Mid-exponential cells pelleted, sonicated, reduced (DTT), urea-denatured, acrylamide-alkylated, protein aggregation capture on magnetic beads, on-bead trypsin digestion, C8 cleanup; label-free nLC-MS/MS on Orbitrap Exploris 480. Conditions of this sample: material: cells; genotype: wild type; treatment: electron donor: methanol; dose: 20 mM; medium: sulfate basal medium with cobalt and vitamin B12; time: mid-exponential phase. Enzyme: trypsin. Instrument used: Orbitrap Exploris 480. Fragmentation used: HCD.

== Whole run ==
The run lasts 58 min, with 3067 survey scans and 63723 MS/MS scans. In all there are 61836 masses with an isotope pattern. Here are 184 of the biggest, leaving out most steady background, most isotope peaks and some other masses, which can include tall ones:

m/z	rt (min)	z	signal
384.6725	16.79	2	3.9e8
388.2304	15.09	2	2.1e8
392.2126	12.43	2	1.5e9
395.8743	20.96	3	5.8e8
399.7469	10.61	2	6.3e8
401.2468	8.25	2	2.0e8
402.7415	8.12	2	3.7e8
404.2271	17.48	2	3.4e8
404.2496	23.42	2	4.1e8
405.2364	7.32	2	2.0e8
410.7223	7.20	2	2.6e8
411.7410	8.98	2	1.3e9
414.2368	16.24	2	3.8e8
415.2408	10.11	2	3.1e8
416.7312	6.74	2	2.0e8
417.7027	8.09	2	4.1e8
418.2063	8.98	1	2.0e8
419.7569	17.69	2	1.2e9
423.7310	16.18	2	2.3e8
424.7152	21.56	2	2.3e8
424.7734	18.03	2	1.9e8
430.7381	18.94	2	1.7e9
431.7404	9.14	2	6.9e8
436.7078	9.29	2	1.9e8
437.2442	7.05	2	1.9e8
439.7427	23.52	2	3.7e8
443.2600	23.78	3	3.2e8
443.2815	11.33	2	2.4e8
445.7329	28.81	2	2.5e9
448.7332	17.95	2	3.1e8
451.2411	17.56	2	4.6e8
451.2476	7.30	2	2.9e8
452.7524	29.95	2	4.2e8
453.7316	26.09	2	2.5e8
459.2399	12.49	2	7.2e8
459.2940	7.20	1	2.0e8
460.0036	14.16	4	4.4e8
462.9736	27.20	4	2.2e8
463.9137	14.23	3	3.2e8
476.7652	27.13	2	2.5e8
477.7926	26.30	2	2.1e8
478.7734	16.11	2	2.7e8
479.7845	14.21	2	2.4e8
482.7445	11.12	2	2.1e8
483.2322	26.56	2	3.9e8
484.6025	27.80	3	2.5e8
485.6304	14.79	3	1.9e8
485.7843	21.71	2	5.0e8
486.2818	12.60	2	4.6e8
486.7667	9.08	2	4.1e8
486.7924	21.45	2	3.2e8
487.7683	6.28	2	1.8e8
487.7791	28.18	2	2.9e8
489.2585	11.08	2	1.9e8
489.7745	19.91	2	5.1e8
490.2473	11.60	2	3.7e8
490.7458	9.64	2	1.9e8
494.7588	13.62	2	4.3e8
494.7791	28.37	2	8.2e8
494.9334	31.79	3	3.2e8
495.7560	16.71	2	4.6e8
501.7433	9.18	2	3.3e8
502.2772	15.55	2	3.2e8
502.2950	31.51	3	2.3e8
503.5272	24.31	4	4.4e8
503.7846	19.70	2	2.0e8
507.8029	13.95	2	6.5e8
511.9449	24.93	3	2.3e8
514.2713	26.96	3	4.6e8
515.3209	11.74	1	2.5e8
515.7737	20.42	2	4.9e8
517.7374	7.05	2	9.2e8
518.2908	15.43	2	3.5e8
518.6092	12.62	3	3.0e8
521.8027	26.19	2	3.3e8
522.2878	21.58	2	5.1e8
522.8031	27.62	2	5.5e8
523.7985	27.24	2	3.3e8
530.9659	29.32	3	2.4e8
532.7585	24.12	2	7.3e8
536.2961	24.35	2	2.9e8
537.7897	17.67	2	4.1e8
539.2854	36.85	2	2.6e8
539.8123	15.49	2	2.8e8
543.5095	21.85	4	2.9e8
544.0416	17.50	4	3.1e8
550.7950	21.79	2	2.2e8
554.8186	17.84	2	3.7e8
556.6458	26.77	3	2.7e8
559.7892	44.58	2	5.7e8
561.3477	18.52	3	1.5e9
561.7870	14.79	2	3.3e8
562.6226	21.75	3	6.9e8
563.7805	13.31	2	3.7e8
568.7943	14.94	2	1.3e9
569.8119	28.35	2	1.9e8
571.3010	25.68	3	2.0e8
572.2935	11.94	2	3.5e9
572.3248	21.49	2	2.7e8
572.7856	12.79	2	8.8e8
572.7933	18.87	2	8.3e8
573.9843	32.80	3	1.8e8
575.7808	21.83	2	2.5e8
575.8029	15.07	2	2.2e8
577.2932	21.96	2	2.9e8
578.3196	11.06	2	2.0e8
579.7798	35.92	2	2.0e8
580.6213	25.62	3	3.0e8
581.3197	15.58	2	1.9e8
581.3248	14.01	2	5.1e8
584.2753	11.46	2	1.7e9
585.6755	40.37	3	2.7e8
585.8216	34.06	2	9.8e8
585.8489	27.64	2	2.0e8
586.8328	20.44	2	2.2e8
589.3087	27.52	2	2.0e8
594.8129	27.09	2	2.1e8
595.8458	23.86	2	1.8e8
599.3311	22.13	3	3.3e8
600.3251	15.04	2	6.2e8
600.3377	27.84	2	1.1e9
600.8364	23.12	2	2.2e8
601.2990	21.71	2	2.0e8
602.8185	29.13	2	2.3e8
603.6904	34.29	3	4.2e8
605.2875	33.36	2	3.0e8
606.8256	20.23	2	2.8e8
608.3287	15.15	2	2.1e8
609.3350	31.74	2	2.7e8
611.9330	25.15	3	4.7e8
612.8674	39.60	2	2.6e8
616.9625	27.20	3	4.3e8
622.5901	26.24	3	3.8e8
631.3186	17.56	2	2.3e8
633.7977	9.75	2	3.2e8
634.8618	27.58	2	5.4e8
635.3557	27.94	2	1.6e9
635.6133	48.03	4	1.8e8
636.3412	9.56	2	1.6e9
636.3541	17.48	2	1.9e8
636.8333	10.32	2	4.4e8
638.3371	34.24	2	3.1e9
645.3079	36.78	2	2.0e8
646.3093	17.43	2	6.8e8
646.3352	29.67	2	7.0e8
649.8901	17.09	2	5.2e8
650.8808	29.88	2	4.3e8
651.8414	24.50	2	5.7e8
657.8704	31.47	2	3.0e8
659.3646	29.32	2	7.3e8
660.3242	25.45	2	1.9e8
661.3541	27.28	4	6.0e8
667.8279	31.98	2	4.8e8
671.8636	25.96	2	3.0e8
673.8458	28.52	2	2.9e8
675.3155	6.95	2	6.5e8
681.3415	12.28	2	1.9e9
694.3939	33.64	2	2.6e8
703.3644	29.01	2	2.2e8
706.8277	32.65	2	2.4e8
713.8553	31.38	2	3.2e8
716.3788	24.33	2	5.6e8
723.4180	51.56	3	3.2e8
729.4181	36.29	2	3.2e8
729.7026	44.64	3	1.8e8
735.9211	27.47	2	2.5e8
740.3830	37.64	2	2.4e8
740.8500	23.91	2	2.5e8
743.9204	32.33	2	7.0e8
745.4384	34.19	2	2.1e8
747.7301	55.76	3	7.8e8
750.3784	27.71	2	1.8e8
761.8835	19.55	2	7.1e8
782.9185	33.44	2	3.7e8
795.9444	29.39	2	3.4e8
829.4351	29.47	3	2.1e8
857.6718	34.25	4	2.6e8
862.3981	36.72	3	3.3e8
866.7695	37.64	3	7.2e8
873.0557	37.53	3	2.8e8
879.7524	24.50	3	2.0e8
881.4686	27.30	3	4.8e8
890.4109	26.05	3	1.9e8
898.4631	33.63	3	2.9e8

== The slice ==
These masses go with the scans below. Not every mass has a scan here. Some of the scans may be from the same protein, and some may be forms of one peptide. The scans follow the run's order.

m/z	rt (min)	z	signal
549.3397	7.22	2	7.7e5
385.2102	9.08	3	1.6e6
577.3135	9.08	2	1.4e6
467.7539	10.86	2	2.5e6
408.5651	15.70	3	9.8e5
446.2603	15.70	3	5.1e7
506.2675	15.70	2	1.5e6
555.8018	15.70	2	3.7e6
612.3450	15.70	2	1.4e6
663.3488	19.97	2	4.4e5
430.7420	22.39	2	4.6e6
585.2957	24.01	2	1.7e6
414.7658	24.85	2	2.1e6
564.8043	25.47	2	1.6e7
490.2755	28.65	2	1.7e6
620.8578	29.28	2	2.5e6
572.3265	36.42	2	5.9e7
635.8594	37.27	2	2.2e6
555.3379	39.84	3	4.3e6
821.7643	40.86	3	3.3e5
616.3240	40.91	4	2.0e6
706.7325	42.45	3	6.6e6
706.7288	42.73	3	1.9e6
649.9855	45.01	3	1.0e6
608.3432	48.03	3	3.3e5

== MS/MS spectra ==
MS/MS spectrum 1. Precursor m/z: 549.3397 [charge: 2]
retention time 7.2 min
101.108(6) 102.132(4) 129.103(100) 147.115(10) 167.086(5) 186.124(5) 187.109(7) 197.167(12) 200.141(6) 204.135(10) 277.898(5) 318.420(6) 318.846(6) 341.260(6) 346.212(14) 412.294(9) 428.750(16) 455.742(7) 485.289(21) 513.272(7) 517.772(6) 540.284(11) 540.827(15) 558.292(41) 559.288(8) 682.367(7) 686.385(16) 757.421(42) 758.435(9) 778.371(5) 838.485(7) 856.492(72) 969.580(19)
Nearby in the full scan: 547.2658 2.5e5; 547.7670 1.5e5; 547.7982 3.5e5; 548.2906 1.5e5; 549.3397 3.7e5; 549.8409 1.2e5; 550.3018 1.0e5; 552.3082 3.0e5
What each peak is:
147.115 → y1
204.135 → y2
346.212 → y4
558.292 → y6
686.385 → y7
757.421 → y8
856.492 → y9
428.750 → y9^2+
969.580 → y10
485.289 → y10^2+
341.260 → b3
412.294 → b4
129.103 → y1-H2O
186.124 → y2-H2O
187.109 → y2-NH3
540.284 → y6-H2O
838.485 → y9-H2O
101.108 → a1
540.827 → precursor-NH3^2+
200.141 → int(AK)
ID: KIVAKPDAAGK
Est. probability: 99%
Runners-up: none close
Protein: Diguanylate cyclase (C3Y92_17660, A0A4P6HNY2, Solidesulfovibrio carbinolicus)

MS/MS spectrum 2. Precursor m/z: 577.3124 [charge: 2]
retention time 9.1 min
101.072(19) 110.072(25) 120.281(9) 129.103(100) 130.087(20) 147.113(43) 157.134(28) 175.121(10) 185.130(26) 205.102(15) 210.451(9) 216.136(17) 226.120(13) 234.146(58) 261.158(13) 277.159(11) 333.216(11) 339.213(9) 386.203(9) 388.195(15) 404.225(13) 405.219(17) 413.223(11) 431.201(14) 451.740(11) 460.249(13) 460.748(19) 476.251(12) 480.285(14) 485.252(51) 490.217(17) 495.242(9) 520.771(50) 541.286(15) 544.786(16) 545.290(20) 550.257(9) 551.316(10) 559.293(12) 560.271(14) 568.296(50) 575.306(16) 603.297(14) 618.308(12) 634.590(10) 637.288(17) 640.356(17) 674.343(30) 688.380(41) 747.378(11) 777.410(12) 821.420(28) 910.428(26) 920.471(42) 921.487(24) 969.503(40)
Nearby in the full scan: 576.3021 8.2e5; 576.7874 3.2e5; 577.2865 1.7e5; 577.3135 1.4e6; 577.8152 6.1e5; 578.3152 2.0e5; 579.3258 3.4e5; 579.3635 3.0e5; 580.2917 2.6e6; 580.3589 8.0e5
What each peak is:
147.113 → y1
234.146 → y2
333.216 → y3
480.285 → y4
551.316 → y5
688.380 → y6
413.223 → y7^2+
969.503 → y9
485.252 → y9^2+
520.771 → y10^2+
185.130 → b2
603.297 → b6
674.343 → b7
821.420 → b8
920.471 → b9
460.748 → b9^2+
129.103 → y1-H2O
130.087 → y1-NH3
216.136 → y2-H2O
404.225 → y7-H2O^2+
476.251 → y9-H2O^2+
451.740 → b9-H2O^2+
157.134 → a2
575.306 → a6
568.296 → precursor-H2O^2+
405.219 → int(AFVS)
110.072 → imm. H
ID: LASGHHAFVSK
Est. probability: 99%
Runners-up: none close
Protein: Diguanylate cyclase (C3Y92_17660, A0A4P6HNY2, Solidesulfovibrio carbinolicus)

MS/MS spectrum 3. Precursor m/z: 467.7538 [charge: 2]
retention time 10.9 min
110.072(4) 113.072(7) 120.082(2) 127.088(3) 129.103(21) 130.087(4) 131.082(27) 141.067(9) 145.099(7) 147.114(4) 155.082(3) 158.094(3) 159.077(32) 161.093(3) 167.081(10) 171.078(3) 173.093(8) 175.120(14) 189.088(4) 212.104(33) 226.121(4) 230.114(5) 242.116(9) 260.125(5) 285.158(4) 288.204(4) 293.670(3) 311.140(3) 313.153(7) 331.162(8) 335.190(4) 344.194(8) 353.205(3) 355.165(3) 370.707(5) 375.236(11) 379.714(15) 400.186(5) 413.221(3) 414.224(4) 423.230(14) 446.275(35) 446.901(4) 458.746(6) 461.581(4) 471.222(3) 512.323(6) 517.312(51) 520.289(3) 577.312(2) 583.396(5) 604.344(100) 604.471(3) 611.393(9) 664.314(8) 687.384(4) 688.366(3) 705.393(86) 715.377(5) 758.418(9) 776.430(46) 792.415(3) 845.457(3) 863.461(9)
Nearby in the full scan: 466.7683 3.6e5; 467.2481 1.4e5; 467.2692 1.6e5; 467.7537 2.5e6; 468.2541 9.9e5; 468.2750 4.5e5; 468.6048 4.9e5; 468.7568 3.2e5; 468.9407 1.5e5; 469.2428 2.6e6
What each peak is:
175.120 → y1
288.204 → y2
375.236 → y3
446.275 → y4
517.312 → y5
604.344 → y6
705.393 → y7
776.430 → y8
863.461 → y9
159.077 → b2
230.114 → b3
331.162 → b4
158.094 → y1-NH3
293.670 → y6-H2O^2+
687.384 → y7-H2O
688.366 → y7-NH3
344.194 → y7-H2O^2+
758.418 → y8-H2O
379.714 → y8-H2O^2+
845.457 → y9-H2O
423.230 → y9-H2O^2+
141.067 → b2-H2O
212.104 → b3-H2O
313.153 → b4-H2O
400.186 → b5-H2O
471.222 → b6-H2O
131.082 → a2
458.746 → precursor-H2O^2+
145.099 → int(AT-CO)
155.082 → int(AT-H2O)
161.093 → int(TS-CO)
171.078 → int(TS-H2O)
173.093 → int(AT)
189.088 → int(TS)
242.116 → int(SAT-H2O)
260.125 → int(SAT)
ID: ASATSAASIR
Est. probability: 99%
Runners-up: none close
Protein: MEMO1 family protein C3Y92_06285 (amrB, A0A4P6HNV7, Solidesulfovibrio carbinolicus)

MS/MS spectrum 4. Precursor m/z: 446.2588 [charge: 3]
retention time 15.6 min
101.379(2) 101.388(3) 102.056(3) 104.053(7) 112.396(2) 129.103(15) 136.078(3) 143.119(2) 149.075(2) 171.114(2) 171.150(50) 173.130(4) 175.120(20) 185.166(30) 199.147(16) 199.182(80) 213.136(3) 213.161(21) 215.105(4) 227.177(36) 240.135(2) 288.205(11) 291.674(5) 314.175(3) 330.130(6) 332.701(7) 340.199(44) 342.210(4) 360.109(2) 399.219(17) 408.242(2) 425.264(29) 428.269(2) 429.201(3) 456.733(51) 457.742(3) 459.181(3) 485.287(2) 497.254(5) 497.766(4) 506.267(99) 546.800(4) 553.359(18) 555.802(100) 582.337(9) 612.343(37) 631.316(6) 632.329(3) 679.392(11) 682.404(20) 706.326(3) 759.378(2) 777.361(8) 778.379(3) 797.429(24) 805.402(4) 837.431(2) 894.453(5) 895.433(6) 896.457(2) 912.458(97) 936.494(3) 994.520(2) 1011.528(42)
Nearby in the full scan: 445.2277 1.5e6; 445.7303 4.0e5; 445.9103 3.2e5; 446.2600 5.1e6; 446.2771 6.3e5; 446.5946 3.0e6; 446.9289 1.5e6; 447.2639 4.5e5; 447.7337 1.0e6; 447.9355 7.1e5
What each peak is:
175.120 → y1
288.205 → y2
425.264 → y3
213.136 → y3^2+
553.359 → y4
682.404 → y5
797.429 → y6
399.219 → y6^2+
912.458 → y7
456.733 → y7^2+
1011.528 → y8
506.267 → y8^2+
555.802 → y9^2+
612.343 → y10^2+
227.177 → b2
332.701 → y5-H2O^2+
894.453 → y7-H2O
895.433 → y7-NH3
546.800 → y9-H2O^2+
199.182 → a2
171.150 → int(VV-CO)
185.166 → int(LV-CO)
199.147 → int(VV)
213.161 → int(LV)
215.105 → int(VD)
314.175 → int(VVD)
330.130 → int(VDD)
429.201 → int(VVDD)
102.056 → imm. E
ID: ILVVDDEKHIR
Est. probability: 99%
Runners-up: none close
Protein: Two-component system response regulator (C3Y92_06865, A0A4P6HIJ3, Solidesulfovibrio carbinolicus)

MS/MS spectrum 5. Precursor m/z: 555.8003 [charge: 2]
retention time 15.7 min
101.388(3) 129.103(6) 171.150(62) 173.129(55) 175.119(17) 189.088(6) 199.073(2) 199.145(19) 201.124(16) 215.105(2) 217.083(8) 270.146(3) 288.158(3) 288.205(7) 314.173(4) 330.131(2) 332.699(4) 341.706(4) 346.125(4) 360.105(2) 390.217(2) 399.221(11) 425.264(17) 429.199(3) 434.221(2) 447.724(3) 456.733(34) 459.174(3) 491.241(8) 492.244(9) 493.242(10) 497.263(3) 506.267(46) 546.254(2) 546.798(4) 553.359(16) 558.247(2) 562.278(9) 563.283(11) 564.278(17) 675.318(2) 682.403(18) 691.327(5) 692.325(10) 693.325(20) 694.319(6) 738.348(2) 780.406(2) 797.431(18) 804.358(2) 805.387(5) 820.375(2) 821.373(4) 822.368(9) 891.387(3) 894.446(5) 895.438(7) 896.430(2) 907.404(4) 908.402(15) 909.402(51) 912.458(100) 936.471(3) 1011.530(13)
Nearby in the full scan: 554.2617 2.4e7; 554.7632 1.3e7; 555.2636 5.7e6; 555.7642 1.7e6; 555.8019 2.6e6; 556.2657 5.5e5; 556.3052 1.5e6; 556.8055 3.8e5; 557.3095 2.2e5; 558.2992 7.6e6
Against scan 4, the neutral mass is about 226.17 Da lighter. The two peak together, so the shorter may have broken off the longer in the ion source. Recurring here: that scan's y4, y5, y6, y6^2+, y7, y7^2+, y8 and y8^2+.
What each peak is:
175.119 → y1
288.205 → y2
425.264 → y3
553.359 → y4
682.403 → y5
341.706 → y5^2+
797.431 → y6
399.221 → y6^2+
912.458 → y7
456.733 → y7^2+
1011.530 → y8
506.267 → y8^2+
199.145 → b2
314.173 → b3
429.199 → b4
558.247 → b5
332.699 → y5-H2O^2+
780.406 → y6-NH3
390.217 → y6-H2O^2+
894.446 → y7-H2O
895.438 → y7-NH3
447.724 → y7-H2O^2+
497.263 → y8-H2O^2+
805.387 → b7-H2O
171.150 → a2
546.798 → precursor-H2O^2+
215.105 → int(VD)
330.131 → int(VDD)
360.105 → int(DDE)
459.174 → int(VDDE)
ID: VVDDEKHIR
Est. probability: 99%
Runners-up: none close
Protein: Two-component system response regulator (C3Y92_06865, A0A4P6HIJ3, Solidesulfovibrio carbinolicus)

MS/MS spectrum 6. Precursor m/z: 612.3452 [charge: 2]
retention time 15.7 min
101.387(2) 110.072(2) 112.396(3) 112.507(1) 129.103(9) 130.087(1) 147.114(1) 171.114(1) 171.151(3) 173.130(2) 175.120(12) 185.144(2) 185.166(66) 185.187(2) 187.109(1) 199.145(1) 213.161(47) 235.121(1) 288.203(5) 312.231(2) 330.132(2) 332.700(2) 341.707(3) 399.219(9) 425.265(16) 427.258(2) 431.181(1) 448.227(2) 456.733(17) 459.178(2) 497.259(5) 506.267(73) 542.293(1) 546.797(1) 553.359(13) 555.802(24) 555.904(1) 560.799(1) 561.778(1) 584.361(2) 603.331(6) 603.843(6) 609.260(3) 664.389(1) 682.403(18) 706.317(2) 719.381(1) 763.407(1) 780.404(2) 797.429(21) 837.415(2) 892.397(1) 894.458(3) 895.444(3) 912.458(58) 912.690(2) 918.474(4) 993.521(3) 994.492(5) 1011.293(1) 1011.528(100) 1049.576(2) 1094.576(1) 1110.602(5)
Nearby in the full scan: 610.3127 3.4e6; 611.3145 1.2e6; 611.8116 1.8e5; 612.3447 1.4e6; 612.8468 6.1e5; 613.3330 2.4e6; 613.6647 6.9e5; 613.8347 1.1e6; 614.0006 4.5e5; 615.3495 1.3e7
Relative to scan 4, this peptide measures about 113.08 Da lighter. The two peak together, so the shorter may have broken off the longer in the ion source. Shared peaks include scan 4's y5, y6, y6^2+, y7, y7^2+, y8, y8^2+ and y9^2+.
What each peak is:
175.120 → y1
288.203 → y2
425.265 → y3
553.359 → y4
682.403 → y5
341.707 → y5^2+
797.429 → y6
399.219 → y6^2+
912.458 → y7
456.733 → y7^2+
1011.528 → y8
506.267 → y8^2+
1110.602 → y9
555.802 → y9^2+
213.161 → b2
312.231 → b3
427.258 → b4
1049.576 → b9
664.389 → y5-H2O
332.700 → y5-H2O^2+
780.404 → y6-NH3
993.521 → y8-H2O
994.492 → y8-NH3
497.259 → y8-H2O^2+
546.797 → y9-H2O^2+
918.474 → b8-H2O
185.166 → a2
171.151 → int(VV-CO)
199.145 → int(VV)
330.132 → int(VDD)
459.178 → int(VDDE)
110.072 → imm. H
ID: LVVDDEKHIR
Est. probability: 99%
Runners-up: none close
Protein: Two-component system response regulator (C3Y92_06865, A0A4P6HIJ3, Solidesulfovibrio carbinolicus)

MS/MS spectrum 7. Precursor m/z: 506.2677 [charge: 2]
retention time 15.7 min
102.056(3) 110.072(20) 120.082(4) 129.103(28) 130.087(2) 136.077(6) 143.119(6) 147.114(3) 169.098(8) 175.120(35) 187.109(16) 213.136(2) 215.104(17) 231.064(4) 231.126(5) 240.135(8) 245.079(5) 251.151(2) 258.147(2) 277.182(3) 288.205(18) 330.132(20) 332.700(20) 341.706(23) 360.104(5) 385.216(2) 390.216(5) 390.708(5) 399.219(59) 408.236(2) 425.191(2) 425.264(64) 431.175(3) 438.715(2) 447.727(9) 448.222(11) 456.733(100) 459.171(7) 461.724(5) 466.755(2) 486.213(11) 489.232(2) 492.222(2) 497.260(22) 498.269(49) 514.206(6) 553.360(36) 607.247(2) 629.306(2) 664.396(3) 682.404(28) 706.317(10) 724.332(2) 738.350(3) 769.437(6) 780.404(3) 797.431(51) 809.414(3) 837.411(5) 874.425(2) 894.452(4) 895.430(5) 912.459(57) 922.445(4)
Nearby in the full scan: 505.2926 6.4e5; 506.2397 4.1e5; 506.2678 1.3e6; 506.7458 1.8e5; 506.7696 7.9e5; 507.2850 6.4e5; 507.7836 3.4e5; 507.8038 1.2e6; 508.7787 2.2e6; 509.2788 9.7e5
Compared with scan 5, this peptide measures about 99.07 Da lighter. The two peak together, so the shorter may have broken off the longer in the ion source. The peaks in common include that scan's y3, y4, y5, y5^2+, y6, y6^2+, y7 and y7^2+. Shifted by that mass: that scan's b3 to 215.104 (b2 here), b4 to 330.132 (b3 here), b5 to 459.171 (b4 here).
What each peak is:
175.120 → y1
288.205 → y2
425.264 → y3
553.360 → y4
277.182 → y4^2+
682.404 → y5
341.706 → y5^2+
797.431 → y6
399.219 → y6^2+
912.459 → y7
456.733 → y7^2+
215.104 → b2
330.132 → b3
459.171 → b4
724.332 → b6
837.411 → b7
408.236 → y3-NH3
664.396 → y5-H2O
332.700 → y5-H2O^2+
780.404 → y6-NH3
390.216 → y6-H2O^2+
390.708 → y6-NH3^2+
894.452 → y7-H2O
895.430 → y7-NH3
447.727 → y7-H2O^2+
448.222 → y7-NH3^2+
706.317 → b6-H2O
187.109 → a2
809.414 → a7
497.260 → precursor-H2O^2+
231.064 → int(DD)
240.135 → int(EK-H2O)
245.079 → int(DE)
251.151 → int(HI)
258.147 → int(EK)
360.104 → int(DDE)
102.056 → imm. E
110.072 → imm. H
ID: VDDEKHIR
Est. probability: 99%
Runners-up: none close
Protein: Two-component system response regulator (C3Y92_06865, A0A4P6HIJ3, Solidesulfovibrio carbinolicus)

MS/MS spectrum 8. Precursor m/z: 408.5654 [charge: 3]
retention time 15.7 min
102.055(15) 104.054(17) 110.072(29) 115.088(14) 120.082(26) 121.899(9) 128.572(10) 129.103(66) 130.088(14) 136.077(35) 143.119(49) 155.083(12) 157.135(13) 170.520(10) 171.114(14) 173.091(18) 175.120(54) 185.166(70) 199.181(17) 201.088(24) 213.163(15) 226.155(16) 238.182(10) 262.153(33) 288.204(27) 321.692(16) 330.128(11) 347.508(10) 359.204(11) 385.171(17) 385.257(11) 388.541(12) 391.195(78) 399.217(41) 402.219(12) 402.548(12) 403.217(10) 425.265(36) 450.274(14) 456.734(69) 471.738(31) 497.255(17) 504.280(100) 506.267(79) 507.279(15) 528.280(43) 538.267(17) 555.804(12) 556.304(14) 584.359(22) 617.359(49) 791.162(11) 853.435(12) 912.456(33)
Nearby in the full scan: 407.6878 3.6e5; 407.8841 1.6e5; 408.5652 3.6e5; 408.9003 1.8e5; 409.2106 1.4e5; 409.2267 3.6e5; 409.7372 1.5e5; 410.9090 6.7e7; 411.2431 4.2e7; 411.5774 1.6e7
The same neutral mass as scan 6, in a different charge state and at about the same time. Recurring here: that scan's y1, y2, y3, y6^2+, y7, y7^2+, y8^2+ and y9^2+.
What each peak is:
175.120 → y1
288.204 → y2
425.265 → y3
399.217 → y6^2+
912.456 → y7
456.734 → y7^2+
506.267 → y8^2+
555.804 → y9^2+
213.163 → b2
497.255 → y8-H2O^2+
185.166 → a2
330.128 → int(VDD)
102.055 → imm. E
110.072 → imm. H
556.304 → y9^2+ isotope
ID: LVVDDEKHIR
Est. probability: 99%
Runners-up: none close
Protein: Two-component system response regulator (C3Y92_06865, A0A4P6HIJ3, Solidesulfovibrio carbinolicus)

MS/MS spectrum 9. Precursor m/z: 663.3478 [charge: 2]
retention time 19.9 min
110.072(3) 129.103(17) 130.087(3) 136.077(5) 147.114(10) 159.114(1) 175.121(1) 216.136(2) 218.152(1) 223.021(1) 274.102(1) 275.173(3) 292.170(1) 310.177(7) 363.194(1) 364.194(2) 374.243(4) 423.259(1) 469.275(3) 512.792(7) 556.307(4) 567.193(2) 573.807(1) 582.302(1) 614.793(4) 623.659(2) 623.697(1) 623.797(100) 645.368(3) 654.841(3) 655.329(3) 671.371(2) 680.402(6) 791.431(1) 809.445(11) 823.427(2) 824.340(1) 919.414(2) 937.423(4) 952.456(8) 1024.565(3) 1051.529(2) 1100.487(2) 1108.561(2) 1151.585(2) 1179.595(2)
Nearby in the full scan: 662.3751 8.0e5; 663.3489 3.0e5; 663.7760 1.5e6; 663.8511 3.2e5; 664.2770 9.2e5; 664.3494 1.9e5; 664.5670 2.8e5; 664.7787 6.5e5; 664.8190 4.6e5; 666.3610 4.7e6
What each peak is:
147.114 → y1
218.152 → y2
275.173 → y3
374.243 → y4
671.371 → y7
655.329 → b5
823.427 → b7
952.456 → b8
1051.529 → b9
1108.561 → b10
1179.595 → b11
129.103 → y1-H2O
130.087 → y1-NH3
556.307 → y6-H2O
1151.585 → y11-H2O
654.841 → precursor-NH3^2+
136.077 → imm. Y
ID: RSYFTPAEVGAK
Est. probability: 90%
Runners-up: none close
Protein: Thiamine-monophosphate kinase (thiL, A0A4P6HK76, Solidesulfovibrio carbinolicus)

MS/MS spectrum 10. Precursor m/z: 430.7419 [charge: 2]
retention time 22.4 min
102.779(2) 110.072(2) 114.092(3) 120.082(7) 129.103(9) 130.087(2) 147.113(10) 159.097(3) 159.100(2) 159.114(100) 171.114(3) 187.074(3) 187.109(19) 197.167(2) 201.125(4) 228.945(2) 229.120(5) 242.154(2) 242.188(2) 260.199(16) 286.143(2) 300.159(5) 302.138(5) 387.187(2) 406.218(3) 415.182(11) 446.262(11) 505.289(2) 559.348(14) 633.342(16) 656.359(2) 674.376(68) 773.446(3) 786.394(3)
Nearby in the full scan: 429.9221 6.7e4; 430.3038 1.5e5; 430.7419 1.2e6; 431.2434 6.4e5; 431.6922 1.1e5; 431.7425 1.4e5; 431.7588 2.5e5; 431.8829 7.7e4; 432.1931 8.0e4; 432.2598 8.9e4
What each peak is:
147.113 → y1
260.199 → y2
446.262 → y4
559.348 → y5
674.376 → y6
773.446 → y7
187.109 → b2
302.138 → b3
129.103 → y1-H2O
130.087 → y1-NH3
242.188 → y2-H2O
656.359 → y6-H2O
159.114 → a2
171.114 → int(LG)
187.074 → int(GE)
201.125 → int(DL-CO)
229.120 → int(DL)
286.143 → int(DLG)
300.159 → int(LGE)
415.182 → int(DLGE)
ID: SVDLGELK
Est. probability: 99%
Runners-up: none close
Protein: Two-component system response regulator (C3Y92_06865, A0A4P6HIJ3, Solidesulfovibrio carbinolicus)

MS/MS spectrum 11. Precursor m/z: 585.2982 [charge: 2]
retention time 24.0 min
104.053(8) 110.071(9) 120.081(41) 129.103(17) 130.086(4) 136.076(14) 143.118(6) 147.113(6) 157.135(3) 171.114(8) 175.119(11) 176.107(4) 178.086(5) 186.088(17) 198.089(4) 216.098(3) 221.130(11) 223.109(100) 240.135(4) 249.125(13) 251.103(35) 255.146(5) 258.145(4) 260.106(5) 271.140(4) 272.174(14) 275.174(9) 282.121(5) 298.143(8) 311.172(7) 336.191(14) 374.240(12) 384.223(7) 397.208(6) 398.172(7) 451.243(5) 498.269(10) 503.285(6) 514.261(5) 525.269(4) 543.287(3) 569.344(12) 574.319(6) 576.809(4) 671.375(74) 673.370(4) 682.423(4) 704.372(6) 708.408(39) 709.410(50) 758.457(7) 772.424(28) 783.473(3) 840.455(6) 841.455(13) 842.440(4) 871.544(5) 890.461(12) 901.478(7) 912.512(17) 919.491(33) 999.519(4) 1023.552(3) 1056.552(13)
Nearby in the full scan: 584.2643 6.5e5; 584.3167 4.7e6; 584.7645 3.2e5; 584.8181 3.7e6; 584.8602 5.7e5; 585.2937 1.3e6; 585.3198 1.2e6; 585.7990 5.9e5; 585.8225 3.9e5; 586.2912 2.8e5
Against scan 9, this peptide measures about 156.10 Da lighter. Recurring here: scan 9's y1, y3, y4 and y7.
What each peak is:
147.113 → y1
275.174 → y3
374.240 → y4
503.285 → y5
574.319 → y6
671.375 → y7
336.191 → y7^2+
772.424 → y8
919.491 → y9
251.103 → b2
398.172 → b3
129.103 → y1-H2O
130.086 → y1-NH3
258.145 → y3-NH3
901.478 → y9-H2O
451.243 → y9-H2O^2+
223.109 → a2
221.130 → int(FT-CO)
249.125 → int(FT)
298.143 → int(PAE)
397.208 → int(PAEV)
525.269 → int(PAEVGA)
120.081 → imm. F
136.076 → imm. Y
ID: SYFTPAEVGAK
Est. probability: 99%
Runners-up: none close
Protein: Thiamine-monophosphate kinase (thiL, A0A4P6HK76, Solidesulfovibrio carbinolicus)

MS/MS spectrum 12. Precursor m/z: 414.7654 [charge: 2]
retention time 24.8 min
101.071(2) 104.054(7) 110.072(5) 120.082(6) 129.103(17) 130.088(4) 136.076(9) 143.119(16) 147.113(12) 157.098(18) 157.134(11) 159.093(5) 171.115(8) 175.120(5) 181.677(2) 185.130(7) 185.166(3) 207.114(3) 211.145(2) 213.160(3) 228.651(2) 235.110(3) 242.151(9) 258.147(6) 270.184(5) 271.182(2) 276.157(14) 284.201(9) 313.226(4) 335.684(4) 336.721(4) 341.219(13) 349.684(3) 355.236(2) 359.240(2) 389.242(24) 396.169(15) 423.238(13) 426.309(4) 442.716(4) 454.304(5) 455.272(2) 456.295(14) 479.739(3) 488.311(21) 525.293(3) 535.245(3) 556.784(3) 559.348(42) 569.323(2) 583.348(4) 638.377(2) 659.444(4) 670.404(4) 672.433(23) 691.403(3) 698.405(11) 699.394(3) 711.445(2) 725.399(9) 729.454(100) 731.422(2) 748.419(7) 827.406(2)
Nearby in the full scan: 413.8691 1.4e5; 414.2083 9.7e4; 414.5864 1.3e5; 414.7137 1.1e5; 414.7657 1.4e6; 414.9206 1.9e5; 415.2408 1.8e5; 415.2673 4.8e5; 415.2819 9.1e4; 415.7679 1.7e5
What each peak is:
147.113 → y1
276.157 → y2
389.242 → y3
488.311 → y4
559.348 → y5
672.433 → y6
336.721 → y6^2+
729.454 → y7
157.098 → b2
270.184 → b3
341.219 → b4
130.088 → y1-NH3
258.147 → y2-H2O
711.445 → y7-H2O
129.103 → a2
313.226 → a4
143.119 → int(GL-CO)
157.134 → int(LA-CO)
171.115 → int(GL)
185.130 → int(LA)
185.166 → int(VL-CO)
213.160 → int(VL)
242.151 → int(GLA)
284.201 → int(LAV)
ID: VGLAVLEK
Est. probability: 99%
Runners-up: none close
Protein: Thiamine-monophosphate kinase (thiL, A0A4P6HK76, Solidesulfovibrio carbinolicus)

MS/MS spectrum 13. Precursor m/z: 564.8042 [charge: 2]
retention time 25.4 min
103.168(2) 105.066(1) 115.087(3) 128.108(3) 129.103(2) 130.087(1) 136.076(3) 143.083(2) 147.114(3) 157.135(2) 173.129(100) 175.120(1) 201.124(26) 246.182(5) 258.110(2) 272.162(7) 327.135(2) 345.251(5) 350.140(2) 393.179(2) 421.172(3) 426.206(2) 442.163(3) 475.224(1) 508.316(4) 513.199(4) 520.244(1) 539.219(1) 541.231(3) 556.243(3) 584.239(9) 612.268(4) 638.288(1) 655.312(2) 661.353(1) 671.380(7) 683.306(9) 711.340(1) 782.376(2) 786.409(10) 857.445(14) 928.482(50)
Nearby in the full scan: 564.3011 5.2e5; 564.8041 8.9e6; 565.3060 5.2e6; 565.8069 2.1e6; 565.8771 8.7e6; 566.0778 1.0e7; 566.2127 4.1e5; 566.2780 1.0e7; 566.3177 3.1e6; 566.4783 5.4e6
What each peak is:
147.114 → y1
246.182 → y2
345.251 → y3
508.316 → y4
671.380 → y5
786.409 → y6
857.445 → y7
928.482 → y8
201.124 → b2
272.162 → b3
129.103 → y1-H2O
130.087 → y1-NH3
173.129 → a2
115.087 → int(AA-CO)
143.083 → int(AA)
258.110 → int(AAD)
327.135 → int(YY)
421.172 → int(AADY)
426.206 → int(YYV)
442.163 → int(DYY)
513.199 → int(ADYY)
541.231 → int(DYYV)
136.076 → imm. Y
ID: SIAADYYVVK
Est. probability: 99%
Runners-up: none close
Protein: Two-component system response regulator (C3Y92_06865, A0A4P6HIJ3, Solidesulfovibrio carbinolicus)

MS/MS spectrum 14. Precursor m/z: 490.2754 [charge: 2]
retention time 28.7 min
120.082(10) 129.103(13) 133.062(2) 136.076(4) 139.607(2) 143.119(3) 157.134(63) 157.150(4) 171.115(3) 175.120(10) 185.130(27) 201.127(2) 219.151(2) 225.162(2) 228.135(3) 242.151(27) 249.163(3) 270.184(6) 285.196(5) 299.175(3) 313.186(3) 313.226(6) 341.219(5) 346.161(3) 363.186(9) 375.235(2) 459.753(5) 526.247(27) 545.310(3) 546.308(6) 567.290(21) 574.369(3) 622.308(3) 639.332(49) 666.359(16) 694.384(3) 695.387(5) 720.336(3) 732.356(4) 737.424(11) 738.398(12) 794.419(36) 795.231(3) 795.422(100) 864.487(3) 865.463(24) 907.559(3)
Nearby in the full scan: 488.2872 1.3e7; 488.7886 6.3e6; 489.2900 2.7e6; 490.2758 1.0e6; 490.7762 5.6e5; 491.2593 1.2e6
What each peak is:
175.120 → y1
363.186 → y3
526.247 → y4
639.332 → y5
738.398 → y6
795.422 → y7
185.130 → b2
242.151 → b3
341.219 → b4
622.308 → y5-NH3
157.134 → a2
313.226 → a4
143.119 → int(LG-CO)
171.115 → int(LG)
270.184 → int(LGV)
136.076 → imm. Y
ID: ALGVLYGMR
Est. probability: 99%
Runners-up: none close
Protein: Diguanylate cyclase (C3Y92_17660, A0A4P6HNY2, Solidesulfovibrio carbinolicus)
Apparently also in the isolation window: IAGAVGFSTR, charge 2, m/z 489.77; its peaks: b4 313.186, y5 567.290, y6 666.359, y8 794.419

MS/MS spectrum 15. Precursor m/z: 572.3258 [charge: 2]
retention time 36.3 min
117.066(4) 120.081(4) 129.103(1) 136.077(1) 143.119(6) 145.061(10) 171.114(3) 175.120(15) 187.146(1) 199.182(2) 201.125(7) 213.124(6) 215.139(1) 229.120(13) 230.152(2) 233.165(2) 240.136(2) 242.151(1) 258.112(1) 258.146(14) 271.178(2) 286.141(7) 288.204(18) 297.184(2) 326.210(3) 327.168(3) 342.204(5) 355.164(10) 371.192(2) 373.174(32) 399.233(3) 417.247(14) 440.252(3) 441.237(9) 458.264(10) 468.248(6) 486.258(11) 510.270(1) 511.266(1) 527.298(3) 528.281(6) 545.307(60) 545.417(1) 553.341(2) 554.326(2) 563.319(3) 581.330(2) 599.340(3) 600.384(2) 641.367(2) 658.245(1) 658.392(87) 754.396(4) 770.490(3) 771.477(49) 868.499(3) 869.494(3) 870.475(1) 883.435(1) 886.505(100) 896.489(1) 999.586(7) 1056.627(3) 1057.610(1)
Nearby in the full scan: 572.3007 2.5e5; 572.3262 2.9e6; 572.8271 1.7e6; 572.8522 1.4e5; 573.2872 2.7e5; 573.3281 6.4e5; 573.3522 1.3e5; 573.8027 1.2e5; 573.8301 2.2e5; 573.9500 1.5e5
What each peak is:
175.120 → y1
288.204 → y2
417.247 → y3
545.307 → y4
658.392 → y5
771.477 → y6
886.505 → y7
999.586 → y8
145.061 → b2
258.146 → b3
373.174 → b4
486.258 → b5
599.340 → b6
271.178 → y2-NH3
399.233 → y3-H2O
527.298 → y4-H2O
528.281 → y4-NH3
641.367 → y5-NH3
868.499 → y7-H2O
240.136 → b3-H2O
355.164 → b4-H2O
468.248 → b5-H2O
581.330 → b6-H2O
117.066 → a2
230.152 → a3
458.264 → a5
563.319 → precursor-H2O^2+
143.119 → int(GL-CO)
171.114 → int(GL)
201.125 → int(LD-CO)
229.120 → int(LD)
242.151 → int(LQ)
258.112 → int(QE)
286.141 → int(GLD)
342.204 → int(LDL)
371.192 → int(LQE)
ID: SGLDLLQEIR
Est. probability: 99%
Runners-up: none close
Protein: Two-component system response regulator (C3Y92_06865, A0A4P6HIJ3, Solidesulfovibrio carbinolicus)

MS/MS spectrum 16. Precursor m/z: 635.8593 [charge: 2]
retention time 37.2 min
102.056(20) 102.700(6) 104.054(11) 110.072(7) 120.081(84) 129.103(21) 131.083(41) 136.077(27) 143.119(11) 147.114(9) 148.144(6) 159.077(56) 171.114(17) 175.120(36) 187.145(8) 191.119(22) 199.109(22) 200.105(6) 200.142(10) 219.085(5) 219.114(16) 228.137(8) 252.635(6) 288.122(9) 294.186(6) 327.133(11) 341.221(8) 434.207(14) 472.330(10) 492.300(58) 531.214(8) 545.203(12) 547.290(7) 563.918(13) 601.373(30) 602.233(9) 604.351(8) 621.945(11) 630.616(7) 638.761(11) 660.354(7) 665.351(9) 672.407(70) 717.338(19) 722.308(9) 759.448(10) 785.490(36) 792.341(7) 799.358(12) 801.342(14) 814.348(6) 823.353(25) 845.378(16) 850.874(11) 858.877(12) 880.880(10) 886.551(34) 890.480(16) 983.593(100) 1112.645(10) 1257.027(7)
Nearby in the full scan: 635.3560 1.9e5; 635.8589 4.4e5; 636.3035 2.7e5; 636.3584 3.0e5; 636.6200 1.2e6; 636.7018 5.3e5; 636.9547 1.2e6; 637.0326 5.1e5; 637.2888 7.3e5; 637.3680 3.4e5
What each peak is:
175.120 → y1
472.330 → y4
601.373 → y5
672.407 → y6
785.490 → y7
886.551 → y8
983.593 → y9
492.300 → y9^2+
1112.645 → y10
159.077 → b2
288.122 → b3
131.083 → a2
171.114 → int(PT-CO)
199.109 → int(PT)
102.056 → imm. E
ID: SAEPTLAELLAR
Est. probability: 99%
Runners-up: none close
Protein: Diguanylate cyclase (C3Y92_17660, A0A4P6HNY2, Solidesulfovibrio carbinolicus)

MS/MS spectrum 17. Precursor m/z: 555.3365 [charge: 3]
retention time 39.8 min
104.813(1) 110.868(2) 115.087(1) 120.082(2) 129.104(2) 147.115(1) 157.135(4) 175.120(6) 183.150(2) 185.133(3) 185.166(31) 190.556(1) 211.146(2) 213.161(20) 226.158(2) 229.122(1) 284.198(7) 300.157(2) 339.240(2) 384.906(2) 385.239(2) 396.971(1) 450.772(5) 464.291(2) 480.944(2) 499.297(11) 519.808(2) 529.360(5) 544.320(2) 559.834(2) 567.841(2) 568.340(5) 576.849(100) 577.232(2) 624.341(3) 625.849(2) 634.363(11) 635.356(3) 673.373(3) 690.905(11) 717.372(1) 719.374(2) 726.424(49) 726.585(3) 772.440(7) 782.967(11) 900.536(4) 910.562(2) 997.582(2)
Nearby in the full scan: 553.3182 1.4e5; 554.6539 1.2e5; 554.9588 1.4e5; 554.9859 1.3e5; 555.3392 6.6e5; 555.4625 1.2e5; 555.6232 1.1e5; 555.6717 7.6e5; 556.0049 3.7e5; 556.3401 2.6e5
What each peak is:
175.120 → y1
529.360 → y4
464.291 → y8^2+
576.849 → y10^2+
634.363 → y11^2+
690.905 → y12^2+
726.424 → y13^2+
782.967 → y14^2+
213.161 → b2
284.198 → b3
519.808 → y9-NH3^2+
567.841 → y10-H2O^2+
568.340 → y10-NH3^2+
625.849 → y11-NH3^2+
185.166 → a2
300.157 → int(ALD)
624.341 → int(PQGLLD)
ID: VLALDPQGLLDVVRR
Est. probability: 99%
Runners-up: none close
Protein: MEMO1 family protein C3Y92_06285 (amrB, A0A4P6HNV7, Solidesulfovibrio carbinolicus)

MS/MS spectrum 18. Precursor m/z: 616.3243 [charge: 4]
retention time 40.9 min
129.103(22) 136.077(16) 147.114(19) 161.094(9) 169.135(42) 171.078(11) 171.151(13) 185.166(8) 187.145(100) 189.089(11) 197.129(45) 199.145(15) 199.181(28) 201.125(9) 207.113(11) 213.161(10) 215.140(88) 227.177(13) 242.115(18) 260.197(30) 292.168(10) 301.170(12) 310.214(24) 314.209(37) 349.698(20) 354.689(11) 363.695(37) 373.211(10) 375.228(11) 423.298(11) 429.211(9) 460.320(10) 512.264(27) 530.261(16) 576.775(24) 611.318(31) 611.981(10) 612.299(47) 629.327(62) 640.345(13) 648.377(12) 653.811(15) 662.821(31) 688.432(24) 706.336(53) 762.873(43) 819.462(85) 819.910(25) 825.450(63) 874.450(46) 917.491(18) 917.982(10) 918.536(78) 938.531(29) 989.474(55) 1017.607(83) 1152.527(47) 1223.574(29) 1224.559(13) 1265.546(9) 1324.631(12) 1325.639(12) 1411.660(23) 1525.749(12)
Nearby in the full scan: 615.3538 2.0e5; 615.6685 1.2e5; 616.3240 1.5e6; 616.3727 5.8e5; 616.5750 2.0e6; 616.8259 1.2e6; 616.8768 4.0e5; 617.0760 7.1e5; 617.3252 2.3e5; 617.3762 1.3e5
What each peak is:
147.114 → y1
260.197 → y2
375.228 → y3
640.345 → y5
874.450 → y7
989.474 → y8
1152.527 → y9
576.775 → y9^2+
1223.574 → y10
612.299 → y10^2+
1324.631 → y11
662.821 → y11^2+
1411.660 → y12
706.336 → y12^2+
762.873 → y13^2+
917.491 → y16^2+
611.981 → y16^3+
429.211 → b4
530.261 → b5
629.327 → b6
363.695 → b7^2+
825.450 → b8
938.531 → b9
129.103 → y1-H2O
653.811 → y11-H2O^2+
611.318 → b6-H2O
354.689 → b7-H2O^2+
161.094 → int(ST-CO)
169.135 → int(VP-CO)
171.078 → int(ST-H2O)
185.166 → int(VI-CO)
189.089 → int(ST)
197.129 → int(VP)
199.181 → int(IL-CO)
201.125 → int(TV)
213.161 → int(VI)
227.177 → int(IL)
310.214 → int(PVI)
373.211 → int(LSTA)
423.298 → int(PVIL)
136.077 → imm. Y
1325.639 → y11 isotope
ID: GKDQTVPVILSTAYDSFQHDLK
Est. probability: 99%
Runners-up: none close
Protein: Two-component system response regulator (C3Y92_06865, A0A4P6HIJ3, Solidesulfovibrio carbinolicus)
Apparently also in the isolation window: TIVVMVETLVK, charge 2, m/z 616.37; its peaks: b2 215.140, b3 314.209, y4 460.320, y6 688.432, y8 918.536, y9 1017.607

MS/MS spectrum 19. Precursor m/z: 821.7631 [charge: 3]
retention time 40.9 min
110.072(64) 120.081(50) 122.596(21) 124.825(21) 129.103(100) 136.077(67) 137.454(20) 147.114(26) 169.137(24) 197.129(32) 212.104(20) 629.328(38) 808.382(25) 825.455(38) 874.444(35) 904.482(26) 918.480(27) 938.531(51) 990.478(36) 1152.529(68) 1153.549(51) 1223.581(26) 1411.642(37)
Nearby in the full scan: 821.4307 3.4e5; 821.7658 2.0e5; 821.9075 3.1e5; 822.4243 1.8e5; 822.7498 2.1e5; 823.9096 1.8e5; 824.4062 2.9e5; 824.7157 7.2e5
What each peak is:
147.114 → y1
874.444 → y7
1152.529 → y9
1223.581 → y10
1411.642 → y12
629.328 → b6
825.455 → b8
938.531 → b9
129.103 → y1-H2O
197.129 → int(VP)
110.072 → imm. H
120.081 → imm. F
136.077 → imm. Y
ID: GKDQTVPVILSTAYDSFQHDLK picked at isotope +1
Est. probability: 90%
Runners-up: none close
Protein: Two-component system response regulator (C3Y92_06865, A0A4P6HIJ3, Solidesulfovibrio carbinolicus)

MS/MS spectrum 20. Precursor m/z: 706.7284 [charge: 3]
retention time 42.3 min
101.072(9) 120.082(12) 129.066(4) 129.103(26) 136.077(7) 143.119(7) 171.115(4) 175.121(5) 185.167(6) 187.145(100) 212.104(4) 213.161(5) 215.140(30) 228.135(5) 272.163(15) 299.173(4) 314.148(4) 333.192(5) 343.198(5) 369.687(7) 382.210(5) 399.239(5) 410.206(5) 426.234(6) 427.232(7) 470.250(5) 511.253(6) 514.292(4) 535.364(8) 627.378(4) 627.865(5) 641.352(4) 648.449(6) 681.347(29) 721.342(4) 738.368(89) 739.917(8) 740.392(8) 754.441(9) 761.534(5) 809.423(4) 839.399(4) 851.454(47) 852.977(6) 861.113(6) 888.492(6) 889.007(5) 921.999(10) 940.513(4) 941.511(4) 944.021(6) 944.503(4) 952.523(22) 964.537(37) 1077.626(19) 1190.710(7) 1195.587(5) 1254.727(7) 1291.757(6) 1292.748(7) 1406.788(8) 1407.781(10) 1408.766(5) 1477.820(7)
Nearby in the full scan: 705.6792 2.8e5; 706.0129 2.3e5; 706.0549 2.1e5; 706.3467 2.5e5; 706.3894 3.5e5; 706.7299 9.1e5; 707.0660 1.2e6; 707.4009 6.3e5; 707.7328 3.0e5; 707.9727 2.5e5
What each peak is:
175.121 → y1
333.192 → y3
470.250 → y4
681.347 → y6
738.368 → y7
369.687 → y7^2+
851.454 → y8
426.234 → y8^2+
964.537 → y9
1077.626 → y10
1190.710 → y11
1291.757 → y12
1406.788 → y13
1477.820 → y14
852.977 → y16^2+
888.492 → y17^2+
952.523 → y19^2+
215.140 → b2
272.163 → b3
343.198 → b4
944.021 → b19^2+
721.342 → y7-NH3
511.253 → b6-NH3
809.423 → b9-H2O
187.145 → a2
101.072 → int(GA-CO)
129.066 → int(GA)
143.119 → int(LG-CO)
171.115 → int(LG)
212.104 → int(PN)
228.135 → int(NL)
299.173 → int(ANL)
314.148 → int(GAAN)
382.210 → int(LGPN)
1407.781 → y13 isotope
ID: TLGAANLADTLLLLGPNHTGR
Est. probability: 99%
Runners-up: none close
Protein: MEMO1 family protein C3Y92_06285 (amrB, A0A4P6HNV7, Solidesulfovibrio carbinolicus)

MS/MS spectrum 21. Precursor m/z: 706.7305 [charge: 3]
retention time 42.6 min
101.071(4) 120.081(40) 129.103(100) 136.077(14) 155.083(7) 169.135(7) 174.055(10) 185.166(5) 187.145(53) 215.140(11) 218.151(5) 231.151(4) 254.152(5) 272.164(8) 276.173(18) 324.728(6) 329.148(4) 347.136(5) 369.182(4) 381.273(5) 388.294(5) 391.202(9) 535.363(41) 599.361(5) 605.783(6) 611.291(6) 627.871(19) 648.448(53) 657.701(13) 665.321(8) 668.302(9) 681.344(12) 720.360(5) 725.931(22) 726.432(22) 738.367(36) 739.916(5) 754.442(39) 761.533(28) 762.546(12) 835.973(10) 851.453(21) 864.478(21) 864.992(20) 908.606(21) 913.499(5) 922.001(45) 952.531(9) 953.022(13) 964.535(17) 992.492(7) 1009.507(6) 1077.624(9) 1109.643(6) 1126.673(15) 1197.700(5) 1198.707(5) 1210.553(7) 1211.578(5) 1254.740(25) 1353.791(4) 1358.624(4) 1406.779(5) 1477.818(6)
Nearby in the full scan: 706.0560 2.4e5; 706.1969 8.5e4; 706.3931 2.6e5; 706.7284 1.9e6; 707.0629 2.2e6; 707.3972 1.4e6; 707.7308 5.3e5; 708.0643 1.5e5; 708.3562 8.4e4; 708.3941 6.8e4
Same precursor as scan 20 and at about the same time. The peaks in common include scan 20's y6, y7, y8, y9, y10, y13, y14 and y19^2+.
What each peak is:
681.344 → y6
738.367 → y7
851.453 → y8
964.535 → y9
1077.624 → y10
1406.779 → y13
1477.818 → y14
952.531 → y19^2+
215.140 → b2
272.164 → b3
720.360 → y7-H2O
254.152 → b3-H2O
187.145 → a2
ID: TLGAANLADTLLLLGPNHTGR
Est. probability: 90%
Runners-up: none close
Protein: MEMO1 family protein C3Y92_06285 (amrB, A0A4P6HNV7, Solidesulfovibrio carbinolicus)

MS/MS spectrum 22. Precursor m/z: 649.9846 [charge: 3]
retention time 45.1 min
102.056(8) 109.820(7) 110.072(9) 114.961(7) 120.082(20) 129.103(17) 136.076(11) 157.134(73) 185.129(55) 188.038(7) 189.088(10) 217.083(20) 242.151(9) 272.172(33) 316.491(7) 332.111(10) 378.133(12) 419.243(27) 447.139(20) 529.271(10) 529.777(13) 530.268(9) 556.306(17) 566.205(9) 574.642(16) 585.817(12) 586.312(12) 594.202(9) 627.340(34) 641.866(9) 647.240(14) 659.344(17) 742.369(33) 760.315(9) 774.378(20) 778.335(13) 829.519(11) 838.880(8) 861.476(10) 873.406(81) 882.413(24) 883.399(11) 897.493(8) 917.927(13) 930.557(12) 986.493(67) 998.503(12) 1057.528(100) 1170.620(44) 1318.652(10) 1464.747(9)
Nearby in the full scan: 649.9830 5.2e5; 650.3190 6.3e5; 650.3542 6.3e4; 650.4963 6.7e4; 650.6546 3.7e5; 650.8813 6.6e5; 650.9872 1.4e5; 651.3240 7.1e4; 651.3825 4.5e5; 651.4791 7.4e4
What each peak is:
272.172 → y2
419.243 → y3
556.306 → y4
627.340 → y5
742.369 → y6
873.406 → y7
986.493 → y8
1057.528 → y9
529.271 → y9^2+
1170.620 → y10
585.817 → y10^2+
659.344 → y11^2+
774.378 → y13^2+
882.413 → y15^2+
917.927 → y16^2+
185.129 → b2
778.335 → b7
838.880 → b15^2+
760.315 → b7-H2O
157.134 → a2
189.088 → int(SE-CO)
217.083 → int(SE)
332.111 → int(SED)
378.133 → int(DDF)
447.139 → int(SEDD)
102.056 → imm. E
110.072 → imm. H
120.082 → imm. F
ID: IASEDDFLALMDAHFPR
Est. probability: 99%
Runners-up: none close
Protein: Thiamine-monophosphate kinase (thiL, A0A4P6HK76, Solidesulfovibrio carbinolicus)

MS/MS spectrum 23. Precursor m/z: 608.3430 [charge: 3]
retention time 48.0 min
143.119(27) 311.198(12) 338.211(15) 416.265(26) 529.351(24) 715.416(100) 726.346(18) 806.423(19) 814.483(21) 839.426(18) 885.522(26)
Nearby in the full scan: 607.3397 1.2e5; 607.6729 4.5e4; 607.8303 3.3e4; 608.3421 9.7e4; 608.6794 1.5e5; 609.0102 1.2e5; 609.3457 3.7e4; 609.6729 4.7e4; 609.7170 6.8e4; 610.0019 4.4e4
What each peak is:
416.265 → y4
529.351 → y5
715.416 → y7
814.483 → y8
885.522 → y9
726.346 → b8
839.426 → b9
ID: ATGNPGDILVAVGELGLAR
Est. probability: 90%
Runners-up: none close
Protein: Thiamine-monophosphate kinase (thiL, A0A4P6HK76, Solidesulfovibrio carbinolicus)

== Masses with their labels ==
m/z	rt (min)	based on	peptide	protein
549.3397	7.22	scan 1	KIVAKPDAAGK	Diguanylate cyclase (A0A4P6HNY2)
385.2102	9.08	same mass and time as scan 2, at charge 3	LASGHHAFVSK	Diguanylate cyclase (A0A4P6HNY2)
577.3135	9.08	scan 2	LASGHHAFVSK	Diguanylate cyclase (A0A4P6HNY2)
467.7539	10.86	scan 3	ASATSAASIR	amrB
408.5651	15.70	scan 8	LVVDDEKHIR	Two-component system response regulator (A0A4P6HIJ3)
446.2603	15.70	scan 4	ILVVDDEKHIR	Two-component system response regulator (A0A4P6HIJ3)
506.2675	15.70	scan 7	VDDEKHIR	Two-component system response regulator (A0A4P6HIJ3)
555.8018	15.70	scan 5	VVDDEKHIR	Two-component system response regulator (A0A4P6HIJ3)
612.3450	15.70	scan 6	LVVDDEKHIR	Two-component system response regulator (A0A4P6HIJ3)
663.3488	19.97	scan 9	RSYFTPAEVGAK	thiL
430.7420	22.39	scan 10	SVDLGELK	Two-component system response regulator (A0A4P6HIJ3)
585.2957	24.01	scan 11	SYFTPAEVGAK	thiL
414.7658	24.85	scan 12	VGLAVLEK	thiL
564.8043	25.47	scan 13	SIAADYYVVK	Two-component system response regulator (A0A4P6HIJ3)
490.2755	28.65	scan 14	ALGVLYGMR	Diguanylate cyclase (A0A4P6HNY2)
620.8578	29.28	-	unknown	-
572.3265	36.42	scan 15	SGLDLLQEIR	Two-component system response regulator (A0A4P6HIJ3)
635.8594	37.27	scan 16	SAEPTLAELLAR	Diguanylate cyclase (A0A4P6HNY2)
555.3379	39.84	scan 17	VLALDPQGLLDVVRR	amrB
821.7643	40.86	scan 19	GKDQTVPVILSTAYDSFQHDLK picked at isotope +1	Two-component system response regulator (A0A4P6HIJ3)
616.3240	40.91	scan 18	GKDQTVPVILSTAYDSFQHDLK	Two-component system response regulator (A0A4P6HIJ3)
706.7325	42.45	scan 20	TLGAANLADTLLLLGPNHTGR	amrB
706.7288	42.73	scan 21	TLGAANLADTLLLLGPNHTGR	amrB
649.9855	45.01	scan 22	IASEDDFLALMDAHFPR	thiL
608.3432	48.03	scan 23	ATGNPGDILVAVGELGLAR	thiL

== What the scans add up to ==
- Scans 1, 2, 14 and 16: 4 peptides of Diguanylate cyclase (C3Y92_17660, A0A4P6HNY2, Solidesulfovibrio carbinolicus). These scans cover residues 67-78, 294-302, 329-339 and 365-375 of its 400 residues.
- Scans 3, 17, 20 and 21: 3 peptides of MEMO1 family protein C3Y92_06285 (amrB, A0A4P6HNV7, Solidesulfovibrio carbinolicus). These scans cover residues 3-12, 67-87 and 211-225 of its 279 residues.
- Scans 4, 5, 6, 7, 8, 10, 13, 15, 18 and 19: 8 peptides of Two-component system response regulator (C3Y92_06865, A0A4P6HIJ3, Solidesulfovibrio carbinolicus). These scans cover residues 5-15 and 61-110 of its 125 residues.
- Scans 9, 11, 12, 22 and 23: 5 peptides of Thiamine-monophosphate kinase (thiL, A0A4P6HK76, Solidesulfovibrio carbinolicus). These scans cover residues 4-20, 57-68 and 151-177 of its 320 residues.